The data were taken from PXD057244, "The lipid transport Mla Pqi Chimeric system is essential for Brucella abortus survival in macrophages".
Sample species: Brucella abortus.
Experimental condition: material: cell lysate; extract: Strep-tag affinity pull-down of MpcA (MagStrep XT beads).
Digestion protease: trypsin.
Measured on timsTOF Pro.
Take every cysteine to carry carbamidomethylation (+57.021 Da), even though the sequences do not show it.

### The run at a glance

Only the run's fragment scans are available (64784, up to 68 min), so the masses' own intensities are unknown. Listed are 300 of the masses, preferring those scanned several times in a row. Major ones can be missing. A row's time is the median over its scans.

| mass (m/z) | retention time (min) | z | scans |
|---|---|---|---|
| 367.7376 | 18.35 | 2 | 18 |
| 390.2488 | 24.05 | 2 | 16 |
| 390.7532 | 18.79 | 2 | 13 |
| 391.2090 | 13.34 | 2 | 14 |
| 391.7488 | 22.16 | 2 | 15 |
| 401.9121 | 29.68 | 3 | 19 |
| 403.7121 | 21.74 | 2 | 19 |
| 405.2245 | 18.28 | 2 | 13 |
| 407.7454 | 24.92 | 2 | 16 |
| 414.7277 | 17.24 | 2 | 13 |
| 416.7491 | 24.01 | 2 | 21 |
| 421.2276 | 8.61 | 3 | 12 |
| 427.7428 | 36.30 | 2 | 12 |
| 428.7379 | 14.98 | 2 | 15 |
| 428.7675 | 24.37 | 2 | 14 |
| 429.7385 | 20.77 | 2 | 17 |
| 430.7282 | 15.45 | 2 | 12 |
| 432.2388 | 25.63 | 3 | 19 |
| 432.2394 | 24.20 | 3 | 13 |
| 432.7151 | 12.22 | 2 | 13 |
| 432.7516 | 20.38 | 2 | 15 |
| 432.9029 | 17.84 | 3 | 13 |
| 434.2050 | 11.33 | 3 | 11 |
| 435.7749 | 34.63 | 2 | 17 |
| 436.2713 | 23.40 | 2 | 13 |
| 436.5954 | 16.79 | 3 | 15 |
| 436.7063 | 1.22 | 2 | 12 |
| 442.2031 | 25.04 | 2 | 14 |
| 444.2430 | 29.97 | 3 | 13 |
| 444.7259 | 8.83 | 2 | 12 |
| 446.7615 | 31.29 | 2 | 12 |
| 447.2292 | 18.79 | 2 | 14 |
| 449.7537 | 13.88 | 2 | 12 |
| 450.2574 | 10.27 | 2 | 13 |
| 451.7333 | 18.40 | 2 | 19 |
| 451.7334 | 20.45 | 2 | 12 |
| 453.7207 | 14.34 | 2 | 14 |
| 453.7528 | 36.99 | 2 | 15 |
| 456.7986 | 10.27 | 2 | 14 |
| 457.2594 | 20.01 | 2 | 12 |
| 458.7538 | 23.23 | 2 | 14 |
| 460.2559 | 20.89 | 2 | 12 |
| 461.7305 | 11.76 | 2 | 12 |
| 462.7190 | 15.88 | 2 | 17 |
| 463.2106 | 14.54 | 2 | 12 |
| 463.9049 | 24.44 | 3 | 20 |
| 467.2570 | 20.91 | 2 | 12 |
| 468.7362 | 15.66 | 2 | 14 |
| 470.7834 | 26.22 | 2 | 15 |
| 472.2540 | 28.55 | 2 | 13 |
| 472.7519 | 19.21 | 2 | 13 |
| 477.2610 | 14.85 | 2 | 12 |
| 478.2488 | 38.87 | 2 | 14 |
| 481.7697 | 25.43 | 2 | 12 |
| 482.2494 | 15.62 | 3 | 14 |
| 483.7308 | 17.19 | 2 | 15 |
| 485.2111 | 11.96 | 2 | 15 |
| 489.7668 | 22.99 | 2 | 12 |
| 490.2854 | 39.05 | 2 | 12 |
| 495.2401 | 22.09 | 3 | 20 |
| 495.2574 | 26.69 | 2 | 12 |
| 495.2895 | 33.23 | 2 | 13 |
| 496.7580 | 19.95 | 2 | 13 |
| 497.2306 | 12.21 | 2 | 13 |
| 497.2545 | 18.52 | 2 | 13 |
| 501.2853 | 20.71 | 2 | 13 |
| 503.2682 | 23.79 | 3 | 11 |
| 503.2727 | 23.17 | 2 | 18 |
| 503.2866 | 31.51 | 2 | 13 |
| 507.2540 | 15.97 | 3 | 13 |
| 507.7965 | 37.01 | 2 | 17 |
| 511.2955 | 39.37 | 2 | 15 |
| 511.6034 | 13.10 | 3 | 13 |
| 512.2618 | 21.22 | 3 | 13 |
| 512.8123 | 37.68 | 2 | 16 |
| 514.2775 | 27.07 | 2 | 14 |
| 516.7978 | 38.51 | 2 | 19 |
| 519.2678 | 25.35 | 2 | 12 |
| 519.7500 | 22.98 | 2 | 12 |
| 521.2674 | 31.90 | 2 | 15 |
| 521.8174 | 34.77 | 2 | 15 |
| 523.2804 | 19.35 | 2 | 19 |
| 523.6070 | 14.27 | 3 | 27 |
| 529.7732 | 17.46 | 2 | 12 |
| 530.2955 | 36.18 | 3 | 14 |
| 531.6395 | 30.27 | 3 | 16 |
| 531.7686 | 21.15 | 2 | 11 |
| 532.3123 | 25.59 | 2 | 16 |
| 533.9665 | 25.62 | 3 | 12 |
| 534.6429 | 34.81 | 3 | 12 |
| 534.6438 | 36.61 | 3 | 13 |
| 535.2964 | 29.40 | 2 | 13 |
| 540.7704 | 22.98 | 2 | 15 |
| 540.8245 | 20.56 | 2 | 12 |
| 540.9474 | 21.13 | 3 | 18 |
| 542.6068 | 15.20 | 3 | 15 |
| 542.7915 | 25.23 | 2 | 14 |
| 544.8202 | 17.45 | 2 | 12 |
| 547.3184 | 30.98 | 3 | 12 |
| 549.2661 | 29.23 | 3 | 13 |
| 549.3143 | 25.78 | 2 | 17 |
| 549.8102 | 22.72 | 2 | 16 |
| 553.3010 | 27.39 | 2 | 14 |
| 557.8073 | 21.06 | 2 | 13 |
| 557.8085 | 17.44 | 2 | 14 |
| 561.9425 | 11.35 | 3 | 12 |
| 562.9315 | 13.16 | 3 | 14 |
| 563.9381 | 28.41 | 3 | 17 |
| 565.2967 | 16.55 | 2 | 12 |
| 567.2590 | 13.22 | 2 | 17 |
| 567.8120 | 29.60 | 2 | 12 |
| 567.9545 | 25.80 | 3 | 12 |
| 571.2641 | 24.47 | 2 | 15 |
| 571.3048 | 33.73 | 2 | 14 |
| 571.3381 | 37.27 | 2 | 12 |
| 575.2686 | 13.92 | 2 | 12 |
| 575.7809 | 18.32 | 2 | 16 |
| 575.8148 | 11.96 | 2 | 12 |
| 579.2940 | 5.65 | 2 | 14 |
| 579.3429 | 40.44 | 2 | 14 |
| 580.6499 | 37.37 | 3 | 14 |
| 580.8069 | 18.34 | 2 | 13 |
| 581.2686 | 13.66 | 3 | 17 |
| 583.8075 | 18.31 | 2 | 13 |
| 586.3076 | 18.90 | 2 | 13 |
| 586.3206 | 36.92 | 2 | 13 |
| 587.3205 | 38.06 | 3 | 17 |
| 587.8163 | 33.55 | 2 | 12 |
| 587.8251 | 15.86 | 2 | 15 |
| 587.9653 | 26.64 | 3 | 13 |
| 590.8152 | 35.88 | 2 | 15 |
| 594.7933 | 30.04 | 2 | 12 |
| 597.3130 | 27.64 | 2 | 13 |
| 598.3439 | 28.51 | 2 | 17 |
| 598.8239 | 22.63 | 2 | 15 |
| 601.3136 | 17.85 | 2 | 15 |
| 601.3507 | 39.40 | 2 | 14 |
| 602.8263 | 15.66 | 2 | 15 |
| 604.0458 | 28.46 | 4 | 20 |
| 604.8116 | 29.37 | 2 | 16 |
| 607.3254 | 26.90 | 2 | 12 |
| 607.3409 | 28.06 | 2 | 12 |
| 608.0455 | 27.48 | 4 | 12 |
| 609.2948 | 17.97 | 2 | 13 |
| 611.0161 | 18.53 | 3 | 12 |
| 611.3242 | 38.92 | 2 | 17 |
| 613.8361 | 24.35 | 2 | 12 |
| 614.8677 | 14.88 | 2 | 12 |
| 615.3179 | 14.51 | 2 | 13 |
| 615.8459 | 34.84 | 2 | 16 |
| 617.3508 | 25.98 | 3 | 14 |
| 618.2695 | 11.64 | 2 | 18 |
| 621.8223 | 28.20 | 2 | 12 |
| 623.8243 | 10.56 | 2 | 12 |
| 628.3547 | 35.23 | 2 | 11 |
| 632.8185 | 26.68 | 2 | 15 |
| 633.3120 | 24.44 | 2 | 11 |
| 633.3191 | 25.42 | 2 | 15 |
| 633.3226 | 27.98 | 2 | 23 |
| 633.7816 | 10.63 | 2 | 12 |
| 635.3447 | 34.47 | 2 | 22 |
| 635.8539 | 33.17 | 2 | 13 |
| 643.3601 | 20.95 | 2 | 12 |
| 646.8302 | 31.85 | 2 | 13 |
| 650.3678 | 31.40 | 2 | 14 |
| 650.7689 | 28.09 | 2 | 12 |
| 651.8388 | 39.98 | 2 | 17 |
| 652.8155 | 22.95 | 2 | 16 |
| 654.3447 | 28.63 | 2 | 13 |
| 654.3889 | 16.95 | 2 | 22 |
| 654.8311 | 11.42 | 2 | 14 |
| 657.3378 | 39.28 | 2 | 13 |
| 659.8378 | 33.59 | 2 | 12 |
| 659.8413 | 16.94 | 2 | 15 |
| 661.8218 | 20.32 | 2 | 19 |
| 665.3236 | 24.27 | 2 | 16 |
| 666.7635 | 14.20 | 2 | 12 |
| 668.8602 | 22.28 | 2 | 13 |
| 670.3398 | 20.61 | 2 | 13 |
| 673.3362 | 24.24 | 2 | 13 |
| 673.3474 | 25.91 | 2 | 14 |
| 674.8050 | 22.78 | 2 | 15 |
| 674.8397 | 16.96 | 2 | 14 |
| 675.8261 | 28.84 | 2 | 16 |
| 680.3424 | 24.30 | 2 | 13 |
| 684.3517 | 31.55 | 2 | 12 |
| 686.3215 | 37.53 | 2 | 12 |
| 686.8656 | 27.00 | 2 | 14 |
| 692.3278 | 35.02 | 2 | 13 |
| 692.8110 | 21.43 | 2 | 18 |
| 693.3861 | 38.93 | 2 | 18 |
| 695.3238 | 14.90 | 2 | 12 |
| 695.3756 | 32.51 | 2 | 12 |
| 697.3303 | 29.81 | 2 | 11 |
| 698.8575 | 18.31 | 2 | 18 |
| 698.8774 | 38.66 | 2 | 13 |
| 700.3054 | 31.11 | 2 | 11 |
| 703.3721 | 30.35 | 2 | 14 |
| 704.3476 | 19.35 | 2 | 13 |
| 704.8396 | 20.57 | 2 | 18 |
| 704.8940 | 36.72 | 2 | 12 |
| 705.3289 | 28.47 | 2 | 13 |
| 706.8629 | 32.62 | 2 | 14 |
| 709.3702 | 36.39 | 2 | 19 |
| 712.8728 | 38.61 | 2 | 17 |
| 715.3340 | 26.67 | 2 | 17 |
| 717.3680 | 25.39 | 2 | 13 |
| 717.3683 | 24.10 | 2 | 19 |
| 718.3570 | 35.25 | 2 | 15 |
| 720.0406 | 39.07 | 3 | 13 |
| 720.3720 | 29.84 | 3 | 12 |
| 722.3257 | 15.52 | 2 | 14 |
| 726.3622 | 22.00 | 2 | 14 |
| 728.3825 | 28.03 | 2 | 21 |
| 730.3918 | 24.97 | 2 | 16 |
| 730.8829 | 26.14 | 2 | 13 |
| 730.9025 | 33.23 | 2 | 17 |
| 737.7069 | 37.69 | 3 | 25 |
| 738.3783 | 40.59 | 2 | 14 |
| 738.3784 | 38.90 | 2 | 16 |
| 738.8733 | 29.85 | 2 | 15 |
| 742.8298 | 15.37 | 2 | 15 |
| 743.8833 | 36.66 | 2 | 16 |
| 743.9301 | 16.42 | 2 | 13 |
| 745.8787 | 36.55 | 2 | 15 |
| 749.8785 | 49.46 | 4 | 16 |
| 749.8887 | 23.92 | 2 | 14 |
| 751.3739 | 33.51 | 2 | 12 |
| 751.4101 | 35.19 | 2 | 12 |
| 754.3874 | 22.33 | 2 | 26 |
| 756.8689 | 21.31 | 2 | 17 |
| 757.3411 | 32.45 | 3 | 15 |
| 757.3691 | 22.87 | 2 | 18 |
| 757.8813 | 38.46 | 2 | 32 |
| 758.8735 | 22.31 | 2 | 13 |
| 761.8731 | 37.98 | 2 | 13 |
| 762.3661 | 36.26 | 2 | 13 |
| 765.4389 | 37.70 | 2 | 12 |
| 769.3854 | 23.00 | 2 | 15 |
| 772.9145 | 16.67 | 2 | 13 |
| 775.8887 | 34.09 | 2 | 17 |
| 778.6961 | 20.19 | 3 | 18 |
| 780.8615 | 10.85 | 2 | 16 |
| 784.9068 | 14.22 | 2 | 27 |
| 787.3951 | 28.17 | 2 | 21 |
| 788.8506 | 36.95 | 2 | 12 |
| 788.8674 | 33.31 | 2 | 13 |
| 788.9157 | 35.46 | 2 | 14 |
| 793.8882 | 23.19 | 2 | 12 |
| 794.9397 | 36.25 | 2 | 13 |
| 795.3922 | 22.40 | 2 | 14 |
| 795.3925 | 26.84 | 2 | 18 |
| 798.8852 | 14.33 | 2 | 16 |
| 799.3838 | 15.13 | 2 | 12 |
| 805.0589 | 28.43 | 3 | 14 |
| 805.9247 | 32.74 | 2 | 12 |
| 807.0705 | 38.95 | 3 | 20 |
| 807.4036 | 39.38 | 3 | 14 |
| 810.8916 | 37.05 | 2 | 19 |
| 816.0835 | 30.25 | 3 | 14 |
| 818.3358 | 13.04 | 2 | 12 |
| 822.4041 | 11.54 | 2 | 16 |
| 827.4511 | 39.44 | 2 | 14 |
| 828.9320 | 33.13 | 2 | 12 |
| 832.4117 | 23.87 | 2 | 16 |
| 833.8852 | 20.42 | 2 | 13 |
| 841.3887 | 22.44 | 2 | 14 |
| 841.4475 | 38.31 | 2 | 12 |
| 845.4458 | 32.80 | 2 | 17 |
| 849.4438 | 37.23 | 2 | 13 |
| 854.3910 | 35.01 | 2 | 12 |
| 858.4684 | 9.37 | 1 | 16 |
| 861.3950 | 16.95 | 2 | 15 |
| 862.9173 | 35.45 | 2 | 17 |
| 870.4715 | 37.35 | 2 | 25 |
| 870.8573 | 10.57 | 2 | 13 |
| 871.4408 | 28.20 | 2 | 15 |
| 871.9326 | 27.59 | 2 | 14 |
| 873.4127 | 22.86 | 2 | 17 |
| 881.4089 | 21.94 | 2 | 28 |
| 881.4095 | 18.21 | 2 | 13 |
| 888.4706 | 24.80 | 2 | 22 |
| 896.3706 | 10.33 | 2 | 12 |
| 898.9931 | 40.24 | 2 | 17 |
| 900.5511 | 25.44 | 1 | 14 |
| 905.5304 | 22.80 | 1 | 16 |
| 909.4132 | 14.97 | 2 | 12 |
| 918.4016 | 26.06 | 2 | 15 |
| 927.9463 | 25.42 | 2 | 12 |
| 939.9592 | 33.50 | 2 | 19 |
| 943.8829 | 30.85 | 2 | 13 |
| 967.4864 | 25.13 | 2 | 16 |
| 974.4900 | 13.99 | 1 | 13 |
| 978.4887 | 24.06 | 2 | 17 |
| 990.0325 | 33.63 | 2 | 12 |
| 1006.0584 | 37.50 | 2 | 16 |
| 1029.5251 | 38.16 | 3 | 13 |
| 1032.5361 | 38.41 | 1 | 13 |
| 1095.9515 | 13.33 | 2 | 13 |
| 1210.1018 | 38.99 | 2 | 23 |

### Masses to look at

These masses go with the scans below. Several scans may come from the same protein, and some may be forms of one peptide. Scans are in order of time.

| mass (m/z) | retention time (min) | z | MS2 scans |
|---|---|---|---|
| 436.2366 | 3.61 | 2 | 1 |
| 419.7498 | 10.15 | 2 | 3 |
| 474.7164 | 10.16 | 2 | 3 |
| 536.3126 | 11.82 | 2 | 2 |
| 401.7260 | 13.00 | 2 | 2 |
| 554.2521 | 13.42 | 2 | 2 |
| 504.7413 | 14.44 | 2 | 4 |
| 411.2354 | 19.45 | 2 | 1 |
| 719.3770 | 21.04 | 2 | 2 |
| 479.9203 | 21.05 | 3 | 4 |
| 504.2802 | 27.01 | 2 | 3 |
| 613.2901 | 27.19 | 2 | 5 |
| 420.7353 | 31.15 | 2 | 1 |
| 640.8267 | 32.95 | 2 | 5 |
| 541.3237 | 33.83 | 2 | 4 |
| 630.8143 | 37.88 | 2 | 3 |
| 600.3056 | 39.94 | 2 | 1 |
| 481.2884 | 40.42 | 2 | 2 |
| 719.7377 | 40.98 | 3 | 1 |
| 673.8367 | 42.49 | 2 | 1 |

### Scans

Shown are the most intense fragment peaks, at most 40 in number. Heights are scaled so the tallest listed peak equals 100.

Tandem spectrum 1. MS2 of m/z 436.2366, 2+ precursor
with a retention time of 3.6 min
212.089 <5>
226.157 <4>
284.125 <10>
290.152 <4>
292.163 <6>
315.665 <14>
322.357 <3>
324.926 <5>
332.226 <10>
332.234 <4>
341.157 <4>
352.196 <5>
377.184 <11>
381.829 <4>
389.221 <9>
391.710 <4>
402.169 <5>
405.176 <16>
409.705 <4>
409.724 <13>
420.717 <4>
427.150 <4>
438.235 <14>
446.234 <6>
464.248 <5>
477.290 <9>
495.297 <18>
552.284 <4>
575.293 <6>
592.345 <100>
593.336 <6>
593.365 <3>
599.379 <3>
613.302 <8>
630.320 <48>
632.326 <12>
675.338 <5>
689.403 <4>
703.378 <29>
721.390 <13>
Ion assignments: y3 (405.176); y5 (630.320); y5^2 (315.665); y5-NH3 (613.302)
Call: QLPKDDR
Confidence: likely

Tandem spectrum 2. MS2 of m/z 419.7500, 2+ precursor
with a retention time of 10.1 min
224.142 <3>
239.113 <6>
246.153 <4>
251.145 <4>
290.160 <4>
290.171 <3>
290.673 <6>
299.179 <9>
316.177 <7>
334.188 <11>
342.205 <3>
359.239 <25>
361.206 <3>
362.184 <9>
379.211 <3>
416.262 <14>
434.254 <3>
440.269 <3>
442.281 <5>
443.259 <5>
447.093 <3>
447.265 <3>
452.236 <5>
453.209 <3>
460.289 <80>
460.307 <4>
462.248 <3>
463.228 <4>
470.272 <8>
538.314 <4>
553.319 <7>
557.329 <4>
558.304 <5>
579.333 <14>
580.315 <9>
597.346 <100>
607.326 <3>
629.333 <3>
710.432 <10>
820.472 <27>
Ion assignments: y2 (246.153); y3 (359.239); y4 (460.289); y5 (597.346); y5^2 (299.179); y6 (710.432); b3 (379.211); y4-H2O (442.281); y4-NH3 (443.259); y5-H2O (579.333); y5-NH3 (580.315); y5-H2O^2 (290.171); b2-H2O (224.142); b3-NH3 (362.184); b4-H2O (462.248); b4-NH3 (463.228); int HT (239.113)
Call: QLHTLAR
Confidence: near certain

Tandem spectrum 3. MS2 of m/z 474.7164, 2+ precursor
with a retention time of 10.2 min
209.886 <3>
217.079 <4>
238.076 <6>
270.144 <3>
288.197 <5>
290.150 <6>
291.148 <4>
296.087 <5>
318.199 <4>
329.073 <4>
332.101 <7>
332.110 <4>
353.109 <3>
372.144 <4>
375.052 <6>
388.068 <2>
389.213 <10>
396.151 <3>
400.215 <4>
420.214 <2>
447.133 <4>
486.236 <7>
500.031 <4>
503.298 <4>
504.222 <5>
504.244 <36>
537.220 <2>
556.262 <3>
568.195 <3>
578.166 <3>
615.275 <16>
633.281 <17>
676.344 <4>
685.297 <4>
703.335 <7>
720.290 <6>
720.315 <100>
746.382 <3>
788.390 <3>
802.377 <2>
Ion assignments: y2 (290.150); y3 (389.213); y4 (504.244); y5 (633.281); y6 (720.315); y4-H2O (486.236); y5-H2O (615.275); int SED (332.110)
Call: EVSEDVDR
Confidence: near certain

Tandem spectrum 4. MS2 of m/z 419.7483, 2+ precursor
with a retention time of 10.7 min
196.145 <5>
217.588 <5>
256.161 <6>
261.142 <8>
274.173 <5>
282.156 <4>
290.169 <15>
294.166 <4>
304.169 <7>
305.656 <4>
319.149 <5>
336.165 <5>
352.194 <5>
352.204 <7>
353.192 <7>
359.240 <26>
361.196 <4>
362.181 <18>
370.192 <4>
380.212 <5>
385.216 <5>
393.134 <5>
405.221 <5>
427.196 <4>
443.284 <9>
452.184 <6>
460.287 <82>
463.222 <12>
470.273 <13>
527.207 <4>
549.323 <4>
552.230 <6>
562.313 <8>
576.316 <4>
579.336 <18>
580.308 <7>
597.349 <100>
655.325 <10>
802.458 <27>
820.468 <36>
Same precursor as scan 2. Recurring here: that scan's y3, y4 and y5.
Ion assignments: y3 (359.240); y4 (460.287); y5 (597.349); y5-H2O (579.336); y5-H2O^2 (290.169); b3-H2O (361.196); b3-NH3 (362.181); b4-NH3 (463.222); b5-NH3 (576.316)
Call: QLHTLAR
Confidence: near certain

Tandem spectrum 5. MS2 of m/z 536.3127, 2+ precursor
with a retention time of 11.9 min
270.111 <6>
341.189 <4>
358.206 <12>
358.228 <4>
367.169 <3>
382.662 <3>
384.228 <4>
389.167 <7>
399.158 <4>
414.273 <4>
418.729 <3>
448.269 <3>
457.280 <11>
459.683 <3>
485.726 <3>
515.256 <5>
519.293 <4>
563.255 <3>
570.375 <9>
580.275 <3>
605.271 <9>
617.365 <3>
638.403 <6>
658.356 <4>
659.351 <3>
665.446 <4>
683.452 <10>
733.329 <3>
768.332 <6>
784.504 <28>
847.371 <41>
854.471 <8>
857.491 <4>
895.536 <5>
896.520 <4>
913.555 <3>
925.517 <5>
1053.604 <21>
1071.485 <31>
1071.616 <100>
Ion assignments: y4 (414.273); y5 (570.375); y6 (683.452); y7 (784.504); y8 (913.555); y8^2 (457.280); b4 (389.167); b6 (658.356); b8 (854.471); b9 (925.517); y8-H2O (895.536); y8-NH3 (896.520); y8-H2O^2 (448.269); b3-H2O (270.111); b8-H2O^2 (418.729); prec (1071.616)
Call: GTETIRPVAK
Confidence: near certain

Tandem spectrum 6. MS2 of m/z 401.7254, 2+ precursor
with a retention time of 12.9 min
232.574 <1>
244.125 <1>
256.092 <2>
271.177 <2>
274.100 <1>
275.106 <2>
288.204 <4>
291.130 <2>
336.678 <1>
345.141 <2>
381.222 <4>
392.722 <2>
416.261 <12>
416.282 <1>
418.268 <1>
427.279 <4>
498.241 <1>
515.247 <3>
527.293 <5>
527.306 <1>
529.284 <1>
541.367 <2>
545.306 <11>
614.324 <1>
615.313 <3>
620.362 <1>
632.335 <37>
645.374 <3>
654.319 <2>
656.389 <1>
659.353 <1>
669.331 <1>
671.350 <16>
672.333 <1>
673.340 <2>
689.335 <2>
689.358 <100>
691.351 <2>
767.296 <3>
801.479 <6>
Ion assignments: y2 (288.204); y3 (416.261); y4 (545.306); y5 (632.335); y6 (689.358); b5 (515.247); y2-NH3 (271.177); y4-H2O (527.293); y5-H2O (614.324); y5-NH3 (615.313); y6-H2O (671.350); y6-NH3 (672.333); prec-H2O^2 (392.722); int SEQ (345.141)
Call: LGSEQLR
Confidence: near certain

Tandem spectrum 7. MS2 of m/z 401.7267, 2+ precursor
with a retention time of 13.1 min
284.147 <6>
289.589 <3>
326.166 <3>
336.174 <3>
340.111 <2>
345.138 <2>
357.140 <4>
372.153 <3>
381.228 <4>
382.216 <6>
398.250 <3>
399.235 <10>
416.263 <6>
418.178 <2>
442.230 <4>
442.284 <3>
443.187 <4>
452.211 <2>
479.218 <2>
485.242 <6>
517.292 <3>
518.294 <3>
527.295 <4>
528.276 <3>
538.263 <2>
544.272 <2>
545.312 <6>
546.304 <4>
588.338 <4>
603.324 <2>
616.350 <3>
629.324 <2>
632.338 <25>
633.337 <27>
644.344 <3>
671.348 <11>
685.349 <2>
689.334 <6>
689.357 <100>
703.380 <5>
Same precursor as scan 6 and at about the same time. Recurring here: scan 6's y3, y4, y5 and y6.
Ion assignments: y3 (416.263); y4 (545.312); y5 (632.338); y6 (689.357); y3-H2O (398.250); y3-NH3 (399.235); y4-H2O (527.295); y4-NH3 (528.276); y6-H2O (671.348); y6-H2O^2 (336.174); int SEQ (345.138)
Call: LGSEQLR
Confidence: near certain

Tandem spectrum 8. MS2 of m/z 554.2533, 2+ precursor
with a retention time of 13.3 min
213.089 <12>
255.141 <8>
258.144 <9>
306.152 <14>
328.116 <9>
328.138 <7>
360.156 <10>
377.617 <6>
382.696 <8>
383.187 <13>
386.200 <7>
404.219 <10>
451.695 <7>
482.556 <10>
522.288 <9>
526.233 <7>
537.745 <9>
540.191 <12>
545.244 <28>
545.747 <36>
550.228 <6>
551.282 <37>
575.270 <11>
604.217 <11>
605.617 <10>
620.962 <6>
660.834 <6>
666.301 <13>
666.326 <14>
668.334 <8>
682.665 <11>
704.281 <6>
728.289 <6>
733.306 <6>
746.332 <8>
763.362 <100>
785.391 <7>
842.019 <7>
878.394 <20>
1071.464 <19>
Ion assignments: y3 (404.219); y4 (551.282); y5 (666.301); y6 (763.362); y7 (878.394); b6 (704.281); y2-NH3 (258.144); y3-H2O (386.200); y6-NH3 (746.332); b2-NH3 (213.089); b3-NH3 (328.116); b5-NH3 (540.191); prec-H2O^2 (545.244); prec-NH3^2 (545.747); int PDF (360.156)
Call: QTDPDFEQK
Confidence: near certain

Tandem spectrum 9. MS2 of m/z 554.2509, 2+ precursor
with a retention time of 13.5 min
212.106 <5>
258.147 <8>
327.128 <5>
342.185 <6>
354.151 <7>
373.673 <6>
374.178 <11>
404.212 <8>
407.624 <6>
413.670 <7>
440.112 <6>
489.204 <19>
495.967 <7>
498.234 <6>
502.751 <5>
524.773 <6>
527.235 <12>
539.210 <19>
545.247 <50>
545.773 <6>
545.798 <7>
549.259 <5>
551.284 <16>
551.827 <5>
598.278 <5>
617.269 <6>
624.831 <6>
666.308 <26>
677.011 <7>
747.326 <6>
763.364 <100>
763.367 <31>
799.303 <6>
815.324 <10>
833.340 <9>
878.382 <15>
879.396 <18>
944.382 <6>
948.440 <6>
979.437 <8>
The same precursor as scan 8 and at about the same time. Shared peaks include that scan's y3, y4, y5, y6 and y7.
Ion assignments: y3 (404.212); y4 (551.284); y5 (666.308); y6 (763.364); y7 (878.382); y8 (979.437); b7 (833.340); y2-NH3 (258.147); y6-NH3^2 (373.673); b2-H2O (212.106); b3-H2O (327.128); b5-H2O (539.210); b7-H2O (815.324); b8-NH3 (944.382); prec-H2O^2 (545.247)
Call: QTDPDFEQK
Confidence: near certain

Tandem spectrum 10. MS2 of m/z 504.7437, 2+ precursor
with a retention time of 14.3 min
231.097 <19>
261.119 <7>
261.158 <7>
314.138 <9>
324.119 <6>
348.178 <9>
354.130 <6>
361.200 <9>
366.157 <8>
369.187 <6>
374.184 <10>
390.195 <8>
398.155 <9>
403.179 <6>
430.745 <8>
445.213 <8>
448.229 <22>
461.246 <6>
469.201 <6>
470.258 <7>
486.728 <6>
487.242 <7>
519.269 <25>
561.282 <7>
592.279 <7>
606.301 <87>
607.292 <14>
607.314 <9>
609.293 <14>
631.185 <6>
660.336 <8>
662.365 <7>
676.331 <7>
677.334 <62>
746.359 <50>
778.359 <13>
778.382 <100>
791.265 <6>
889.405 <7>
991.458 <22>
Ion assignments: y2 (361.200); y3 (448.229); y4 (519.269); y5 (606.301); y6 (677.334); y7 (778.382); b2 (231.097); b4 (403.179); y8-H2O (889.405); y8-H2O^2 (445.213); b3-H2O (314.138)
Call: TETASASWR
Confidence: near certain

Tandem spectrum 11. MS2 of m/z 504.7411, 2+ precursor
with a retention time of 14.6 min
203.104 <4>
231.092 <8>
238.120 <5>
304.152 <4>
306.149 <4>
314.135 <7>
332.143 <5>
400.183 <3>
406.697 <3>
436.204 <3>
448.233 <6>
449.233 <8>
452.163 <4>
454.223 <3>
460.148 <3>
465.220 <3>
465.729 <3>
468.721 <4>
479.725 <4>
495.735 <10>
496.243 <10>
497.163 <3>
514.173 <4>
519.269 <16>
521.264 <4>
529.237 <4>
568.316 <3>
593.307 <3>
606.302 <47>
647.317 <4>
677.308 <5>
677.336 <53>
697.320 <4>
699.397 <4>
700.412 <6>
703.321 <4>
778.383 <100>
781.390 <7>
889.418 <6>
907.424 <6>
The same precursor as scan 10 and at about the same time. Recurring here: that scan's y3, y4, y5, y6 and y7.
Ion assignments: y3 (448.233); y4 (519.269); y5 (606.302); y6 (677.336); y7 (778.383); y8 (907.424); y8^2 (454.223); b3 (332.143); y8-H2O (889.418); b3-H2O (314.135); a2 (203.104); a3 (304.152); prec-H2O^2 (495.735)
Call: TETASASWR
Confidence: near certain

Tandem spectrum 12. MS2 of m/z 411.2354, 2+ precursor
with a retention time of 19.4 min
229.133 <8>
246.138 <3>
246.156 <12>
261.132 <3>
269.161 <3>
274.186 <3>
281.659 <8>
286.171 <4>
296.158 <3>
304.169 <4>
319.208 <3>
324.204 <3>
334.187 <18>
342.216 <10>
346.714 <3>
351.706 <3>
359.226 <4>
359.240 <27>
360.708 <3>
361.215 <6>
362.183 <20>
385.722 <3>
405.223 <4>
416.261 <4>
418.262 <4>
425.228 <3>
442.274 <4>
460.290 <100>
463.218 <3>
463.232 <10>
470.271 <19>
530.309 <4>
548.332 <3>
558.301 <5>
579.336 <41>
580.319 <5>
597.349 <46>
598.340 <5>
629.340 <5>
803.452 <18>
Relative to scan 4, this peptide measures about 17.03 Da lighter. The peaks in common include that scan's y3, y4 and y5.
Ion assignments: y2 (246.156); y3 (359.240); y4 (460.290); y5 (597.349); b3 (362.183); b4 (463.232); y2-NH3 (229.133); y3-NH3 (342.216); y4-H2O (442.274); y5-H2O (579.336); y5-NH3 (580.319); y6-H2O^2 (346.714); b5-H2O (558.301); b6-H2O (629.340); a3 (334.187)
Call: (-17.03)-QLHTLAR
Confidence: near certain

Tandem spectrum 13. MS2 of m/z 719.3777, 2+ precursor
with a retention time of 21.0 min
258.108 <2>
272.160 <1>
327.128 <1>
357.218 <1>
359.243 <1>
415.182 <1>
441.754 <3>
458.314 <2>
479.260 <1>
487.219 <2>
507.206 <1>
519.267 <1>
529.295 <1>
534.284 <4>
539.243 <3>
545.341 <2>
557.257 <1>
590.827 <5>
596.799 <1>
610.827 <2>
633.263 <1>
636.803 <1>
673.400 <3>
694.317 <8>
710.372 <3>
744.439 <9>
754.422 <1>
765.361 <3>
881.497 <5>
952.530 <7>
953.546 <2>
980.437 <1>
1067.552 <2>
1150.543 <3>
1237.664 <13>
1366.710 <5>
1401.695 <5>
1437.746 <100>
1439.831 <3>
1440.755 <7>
Ion assignments: y3 (359.243); y4 (458.314); y5 (545.341); y6 (673.400); y7 (744.439); y8 (881.497); y9 (952.530); y10 (1067.552); y10^2 (534.284); y11^2 (590.827); y12 (1237.664); y13 (1366.710); b3 (258.108); b6 (557.257); b7 (694.317); b8 (765.361); b10 (980.437); b12 (1150.543); y12-NH3^2 (610.827); b6-H2O (539.243); prec-H2O^2 (710.372); prec (1437.746); int EGLD (415.182)
Call: AEGLDAHAQSVAIR
Confidence: near certain

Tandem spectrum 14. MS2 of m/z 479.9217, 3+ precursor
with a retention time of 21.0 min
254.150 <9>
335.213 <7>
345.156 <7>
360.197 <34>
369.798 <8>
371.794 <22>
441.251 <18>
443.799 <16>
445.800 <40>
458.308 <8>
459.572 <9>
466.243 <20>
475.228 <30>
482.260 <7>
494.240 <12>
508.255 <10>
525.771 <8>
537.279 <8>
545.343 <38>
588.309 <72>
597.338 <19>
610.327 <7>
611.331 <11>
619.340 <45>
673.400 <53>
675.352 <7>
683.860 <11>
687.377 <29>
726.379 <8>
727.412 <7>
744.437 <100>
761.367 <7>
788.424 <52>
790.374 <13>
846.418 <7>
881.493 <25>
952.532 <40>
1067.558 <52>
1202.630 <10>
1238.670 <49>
The same neutral mass as scan 13, in a different charge state and at about the same time. The peaks in common include scan 13's y4, y5, y6, y7, y8, y9 and y10.
Ion assignments: y4 (458.308); y5 (545.343); y6 (673.400); y7 (744.437); y8 (881.493); y8^2 (441.251); y9 (952.532); y10 (1067.558); y12^2 (619.340); y13^2 (683.860); y7-NH3 (727.412); y10-NH3^2 (525.771); y12-H2O^2 (610.327)
Call: AEGLDAHAQSVAIR
Confidence: near certain

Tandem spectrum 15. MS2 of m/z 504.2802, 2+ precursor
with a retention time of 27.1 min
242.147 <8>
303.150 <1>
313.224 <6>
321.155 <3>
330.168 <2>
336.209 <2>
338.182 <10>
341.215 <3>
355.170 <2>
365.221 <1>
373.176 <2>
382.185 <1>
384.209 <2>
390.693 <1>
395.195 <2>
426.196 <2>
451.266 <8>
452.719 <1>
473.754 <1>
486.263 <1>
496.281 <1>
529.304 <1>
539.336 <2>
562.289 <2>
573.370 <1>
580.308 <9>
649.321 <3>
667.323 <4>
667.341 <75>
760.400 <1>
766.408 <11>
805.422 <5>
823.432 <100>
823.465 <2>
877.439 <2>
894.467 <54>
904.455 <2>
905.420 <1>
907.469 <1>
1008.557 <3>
Ion assignments: y2 (338.182); y3 (451.266); y4 (580.308); y5 (667.341); y6 (766.408); y7 (823.432); y8 (894.467); b3 (242.147); b4 (341.215); y2-NH3 (321.155); y7-H2O (805.422); y8-NH3 (877.439); a4 (313.224); int SEI (330.168)
Call: LAGVSEIYR
Confidence: near certain

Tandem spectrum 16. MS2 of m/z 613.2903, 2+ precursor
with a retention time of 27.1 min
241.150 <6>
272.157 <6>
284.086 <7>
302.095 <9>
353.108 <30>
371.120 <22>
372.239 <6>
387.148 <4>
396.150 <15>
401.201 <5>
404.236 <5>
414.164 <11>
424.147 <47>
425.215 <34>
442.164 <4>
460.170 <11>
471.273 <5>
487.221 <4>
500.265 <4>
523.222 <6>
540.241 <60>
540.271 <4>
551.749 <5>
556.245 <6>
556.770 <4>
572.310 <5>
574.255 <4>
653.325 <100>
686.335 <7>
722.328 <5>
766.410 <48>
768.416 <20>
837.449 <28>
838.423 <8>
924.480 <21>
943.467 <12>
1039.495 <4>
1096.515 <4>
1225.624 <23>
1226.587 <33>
Ion assignments: y3 (425.215); y4 (540.241); y5 (653.325); y6 (766.410); y7 (837.449); y8 (924.480); y9 (1039.495); y10 (1096.515); b3 (302.095); b5 (460.170); b7 (686.335); y4-NH3 (523.222); b3-H2O (284.086); b4-H2O (371.120); b5-H2O (442.164)
Call: EGDSALLDYSR
Confidence: near certain

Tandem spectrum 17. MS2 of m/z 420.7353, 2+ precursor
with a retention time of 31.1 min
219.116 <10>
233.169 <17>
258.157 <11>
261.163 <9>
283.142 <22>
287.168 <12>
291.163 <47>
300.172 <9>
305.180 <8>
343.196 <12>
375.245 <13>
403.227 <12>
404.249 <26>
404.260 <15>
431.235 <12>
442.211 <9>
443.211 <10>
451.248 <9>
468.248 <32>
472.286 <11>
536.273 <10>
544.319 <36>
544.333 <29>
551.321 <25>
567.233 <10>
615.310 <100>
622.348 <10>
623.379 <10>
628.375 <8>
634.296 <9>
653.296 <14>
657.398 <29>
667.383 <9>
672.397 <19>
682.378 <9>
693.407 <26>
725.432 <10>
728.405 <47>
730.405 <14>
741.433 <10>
Ion assignments: y3 (291.163); y4 (404.249); y5 (551.321); y6 (622.348); b2 (219.116)
Call: FAAFLSGK
Confidence: near certain

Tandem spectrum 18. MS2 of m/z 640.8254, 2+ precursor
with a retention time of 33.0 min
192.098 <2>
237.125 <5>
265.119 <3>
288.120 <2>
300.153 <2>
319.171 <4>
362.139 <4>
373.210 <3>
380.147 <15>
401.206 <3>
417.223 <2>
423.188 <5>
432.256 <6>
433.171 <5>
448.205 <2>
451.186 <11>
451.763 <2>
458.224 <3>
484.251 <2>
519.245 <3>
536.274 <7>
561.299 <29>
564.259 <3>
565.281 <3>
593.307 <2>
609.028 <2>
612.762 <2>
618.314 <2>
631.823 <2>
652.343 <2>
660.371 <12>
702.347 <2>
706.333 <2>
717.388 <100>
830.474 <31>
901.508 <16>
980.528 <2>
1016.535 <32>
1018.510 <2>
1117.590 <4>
Ion assignments: y3 (319.171); y4 (432.256); y5 (561.299); y6 (660.371); y7 (717.388); y8 (830.474); y9 (901.508); y10 (1016.535); y11 (1117.590); b2 (265.119); b3 (380.147); b4 (451.186); b5 (564.259); b3-H2O (362.139); b4-H2O (433.171); b7-H2O (702.347); a2 (237.125); a4 (423.188); a5 (536.274); prec-H2O^2 (631.823); int TDA (288.120); int DAL (300.153); int TDAL (401.206)
Call: YTDALGVELGSR
Confidence: near certain

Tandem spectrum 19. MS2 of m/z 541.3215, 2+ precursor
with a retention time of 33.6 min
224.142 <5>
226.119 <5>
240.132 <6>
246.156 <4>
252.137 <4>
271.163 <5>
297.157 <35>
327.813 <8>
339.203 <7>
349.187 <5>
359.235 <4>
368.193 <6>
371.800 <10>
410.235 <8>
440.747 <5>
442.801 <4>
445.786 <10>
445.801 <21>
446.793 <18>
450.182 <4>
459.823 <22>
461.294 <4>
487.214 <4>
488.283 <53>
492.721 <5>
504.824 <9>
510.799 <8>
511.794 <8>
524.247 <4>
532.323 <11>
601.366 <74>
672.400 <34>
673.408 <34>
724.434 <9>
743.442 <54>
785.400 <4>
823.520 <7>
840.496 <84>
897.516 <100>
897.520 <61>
Ion assignments: y2 (246.156); y3 (359.235); y4 (488.283); y5 (601.366); y6 (672.400); y7 (743.442); y8 (840.496); y9 (897.516); b4 (339.203); b5 (410.235); y9-NH3^2 (440.747); b3-H2O (224.142); prec-H2O^2 (532.323); int GPA (226.119); int PAA (240.132); int GPAA (297.157)
Call: ALGPAAIEIAR
Confidence: near certain

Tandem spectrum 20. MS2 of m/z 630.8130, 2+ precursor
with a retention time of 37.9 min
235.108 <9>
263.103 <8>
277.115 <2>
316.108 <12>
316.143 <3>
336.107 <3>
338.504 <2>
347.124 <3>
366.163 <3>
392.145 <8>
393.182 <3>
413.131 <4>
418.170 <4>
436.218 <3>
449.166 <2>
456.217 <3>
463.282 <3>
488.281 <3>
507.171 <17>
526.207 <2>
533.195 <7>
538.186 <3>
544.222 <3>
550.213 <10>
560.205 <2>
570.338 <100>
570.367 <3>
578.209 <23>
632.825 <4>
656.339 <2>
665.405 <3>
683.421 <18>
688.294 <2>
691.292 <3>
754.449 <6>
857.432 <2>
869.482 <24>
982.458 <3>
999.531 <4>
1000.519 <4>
Ion assignments: y5 (570.338); y6 (683.421); y7 (754.449); y8 (869.482); b2 (263.103); b3 (392.145); b4 (507.171); b5 (578.209); b6 (691.292); b5-H2O (560.205); a2 (235.108); a5 (550.213)
Call: DFEDAIPLANR
Confidence: near certain

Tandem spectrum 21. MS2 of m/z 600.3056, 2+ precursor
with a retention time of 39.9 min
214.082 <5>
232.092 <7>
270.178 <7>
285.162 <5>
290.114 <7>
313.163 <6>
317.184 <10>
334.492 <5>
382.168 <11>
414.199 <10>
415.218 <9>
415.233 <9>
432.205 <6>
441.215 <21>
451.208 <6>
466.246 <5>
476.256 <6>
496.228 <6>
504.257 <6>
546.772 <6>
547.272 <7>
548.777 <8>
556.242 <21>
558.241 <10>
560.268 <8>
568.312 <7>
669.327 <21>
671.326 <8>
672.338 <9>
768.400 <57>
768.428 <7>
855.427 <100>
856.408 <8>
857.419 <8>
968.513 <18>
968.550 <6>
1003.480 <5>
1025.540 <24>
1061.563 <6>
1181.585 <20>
Ion assignments: y3 (441.215); y4 (556.242); y5 (669.327); y6 (768.400); y7 (855.427); y8 (968.513); y9 (1025.540); b3 (232.092); b5 (432.205); y8-NH3^2 (476.256); y9-H2O^2 (504.257); b3-H2O (214.082); b5-H2O (414.199); int SVLD (415.218)
Call: SSGLSVLDYMK
Confidence: near certain

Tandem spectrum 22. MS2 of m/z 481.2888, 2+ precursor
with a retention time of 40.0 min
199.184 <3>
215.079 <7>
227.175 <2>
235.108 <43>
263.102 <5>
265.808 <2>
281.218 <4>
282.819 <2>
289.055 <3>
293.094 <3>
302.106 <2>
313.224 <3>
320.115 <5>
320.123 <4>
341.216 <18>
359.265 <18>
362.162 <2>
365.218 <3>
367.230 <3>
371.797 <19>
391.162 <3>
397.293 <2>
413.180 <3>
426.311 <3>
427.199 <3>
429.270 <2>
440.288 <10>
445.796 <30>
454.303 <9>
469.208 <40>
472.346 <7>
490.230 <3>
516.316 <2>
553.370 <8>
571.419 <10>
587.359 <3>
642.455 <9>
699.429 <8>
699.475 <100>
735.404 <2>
Ion assignments: y3 (359.265); y4 (472.346); y5 (571.419); y6 (642.455); y7 (699.475); b2 (263.102); b3 (320.123); b4 (391.162); b5 (490.230); a2 (235.108); int IL (227.175); int GAVI (341.216)
Call: DFGAVILVK
Confidence: near certain

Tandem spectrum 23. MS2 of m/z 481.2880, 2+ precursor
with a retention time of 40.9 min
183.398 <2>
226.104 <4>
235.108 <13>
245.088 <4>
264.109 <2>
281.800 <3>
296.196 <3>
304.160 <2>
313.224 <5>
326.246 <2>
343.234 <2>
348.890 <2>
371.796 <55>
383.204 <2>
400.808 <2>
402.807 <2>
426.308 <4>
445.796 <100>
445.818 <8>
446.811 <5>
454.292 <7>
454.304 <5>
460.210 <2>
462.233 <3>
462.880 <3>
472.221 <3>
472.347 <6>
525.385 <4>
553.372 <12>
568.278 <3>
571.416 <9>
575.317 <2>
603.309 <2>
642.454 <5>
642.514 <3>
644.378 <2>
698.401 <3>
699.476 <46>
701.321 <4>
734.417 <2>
Same precursor as scan 22. Shared peaks include scan 22's y4, y5, y6 and y7.
Ion assignments: y4 (472.347); y5 (571.416); y6 (642.454); y7 (699.476); b6 (603.309); b2-H2O (245.088); b5-H2O (472.221); a2 (235.108); a6 (575.317)
Call: DFGAVILVK
Confidence: near certain

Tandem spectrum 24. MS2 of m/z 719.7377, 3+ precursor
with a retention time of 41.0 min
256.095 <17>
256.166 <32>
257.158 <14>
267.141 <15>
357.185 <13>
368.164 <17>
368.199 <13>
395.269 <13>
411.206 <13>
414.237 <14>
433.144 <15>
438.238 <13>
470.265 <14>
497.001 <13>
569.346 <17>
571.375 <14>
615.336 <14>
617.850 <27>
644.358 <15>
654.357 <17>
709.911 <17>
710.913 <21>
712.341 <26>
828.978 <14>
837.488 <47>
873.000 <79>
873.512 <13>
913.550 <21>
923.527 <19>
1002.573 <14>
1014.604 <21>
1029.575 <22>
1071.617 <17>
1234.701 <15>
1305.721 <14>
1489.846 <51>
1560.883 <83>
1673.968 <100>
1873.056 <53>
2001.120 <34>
Ion assignments: y8 (913.550); y9 (1014.604); y10 (1071.617); y11 (1234.701); y11^2 (617.850); y12 (1305.721); y13^2 (709.911); y14 (1489.846); y15 (1560.883); y16 (1673.968); y16^2 (837.488); y17^2 (873.000); y18 (1873.056); y20 (2001.120); y21^2 (1029.575); b11 (923.527); y12-H2O^2 (644.358); y16-NH3^2 (828.978); b4-H2O (267.141); int AIA (256.166)
Call: VGGAQAIAALAYGTETIRPVAK
Confidence: near certain

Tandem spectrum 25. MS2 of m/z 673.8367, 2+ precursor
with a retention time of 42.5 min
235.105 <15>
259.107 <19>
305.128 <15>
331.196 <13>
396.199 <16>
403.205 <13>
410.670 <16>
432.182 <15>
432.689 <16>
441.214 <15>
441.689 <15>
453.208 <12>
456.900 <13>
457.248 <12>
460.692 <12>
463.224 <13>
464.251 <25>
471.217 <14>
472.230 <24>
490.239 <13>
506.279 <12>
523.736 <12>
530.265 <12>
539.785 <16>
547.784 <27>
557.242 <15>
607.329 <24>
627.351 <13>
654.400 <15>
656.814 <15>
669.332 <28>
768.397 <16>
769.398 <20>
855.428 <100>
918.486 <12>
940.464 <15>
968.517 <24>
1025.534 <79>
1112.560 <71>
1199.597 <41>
Compared with scan 21, the neutral mass is about 147.06 Da heavier. The peaks in common include that scan's y3, y5, y6, y7, y8 and y9.
Ion assignments: y3 (441.214); y5 (669.332); y6 (768.397); y7 (855.428); y8 (968.517); y9 (1025.534); y10 (1112.560); y11 (1199.597); b2 (235.105); y10-H2O^2 (547.784)
Call: FSSGLSVLDYMK
Confidence: near certain

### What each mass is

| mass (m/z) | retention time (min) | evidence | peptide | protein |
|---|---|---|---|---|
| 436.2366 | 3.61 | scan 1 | QLPKDDR (uncertain) | hisD, if the peptide is right |
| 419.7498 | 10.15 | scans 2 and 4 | QLHTLAR | hisD |
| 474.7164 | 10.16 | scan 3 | EVSEDVDR | hisD |
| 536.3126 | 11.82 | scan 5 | GTETIRPVAK | hisD |
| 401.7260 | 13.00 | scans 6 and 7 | LGSEQLR | hisD |
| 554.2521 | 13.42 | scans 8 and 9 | QTDPDFEQK | hisD |
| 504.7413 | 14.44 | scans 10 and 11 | TETASASWR | hisD |
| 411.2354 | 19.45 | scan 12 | (-17.03)-QLHTLAR | hisD |
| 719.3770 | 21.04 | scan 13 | AEGLDAHAQSVAIR | hisD |
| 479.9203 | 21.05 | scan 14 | AEGLDAHAQSVAIR | hisD |
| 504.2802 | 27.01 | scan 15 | LAGVSEIYR | hisD |
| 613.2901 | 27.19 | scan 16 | EGDSALLDYSR | hisD |
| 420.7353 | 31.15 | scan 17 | FAAFLSGK | hisD |
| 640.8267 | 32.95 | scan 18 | YTDALGVELGSR | hisD |
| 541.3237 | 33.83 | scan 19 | ALGPAAIEIAR | hisD |
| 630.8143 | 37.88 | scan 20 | DFEDAIPLANR | hisD |
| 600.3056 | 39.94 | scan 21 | SSGLSVLDYMK | hisD |
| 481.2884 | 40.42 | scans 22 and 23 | DFGAVILVK | hisD |
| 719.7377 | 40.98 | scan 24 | VGGAQAIAALAYGTETIRPVAK | hisD |
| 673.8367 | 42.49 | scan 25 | FSSGLSVLDYMK | hisD |

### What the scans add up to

- Scans 2, 3, 4, 5, 6, 7, 8, 9, 10, 11, 12, 13, 14, 15, 16, 17, 18, 19, 20, 21, 22, 23, 24 and 25: 17 peptides of Histidinol dehydrogenase (hisD, Q57F99). These scans cover residues 7-23, 25-32, 44-54, 109-120, 178-208, 288-323, 378-389 and 396-427 of its 430 residues. Scan 1 may belong here too.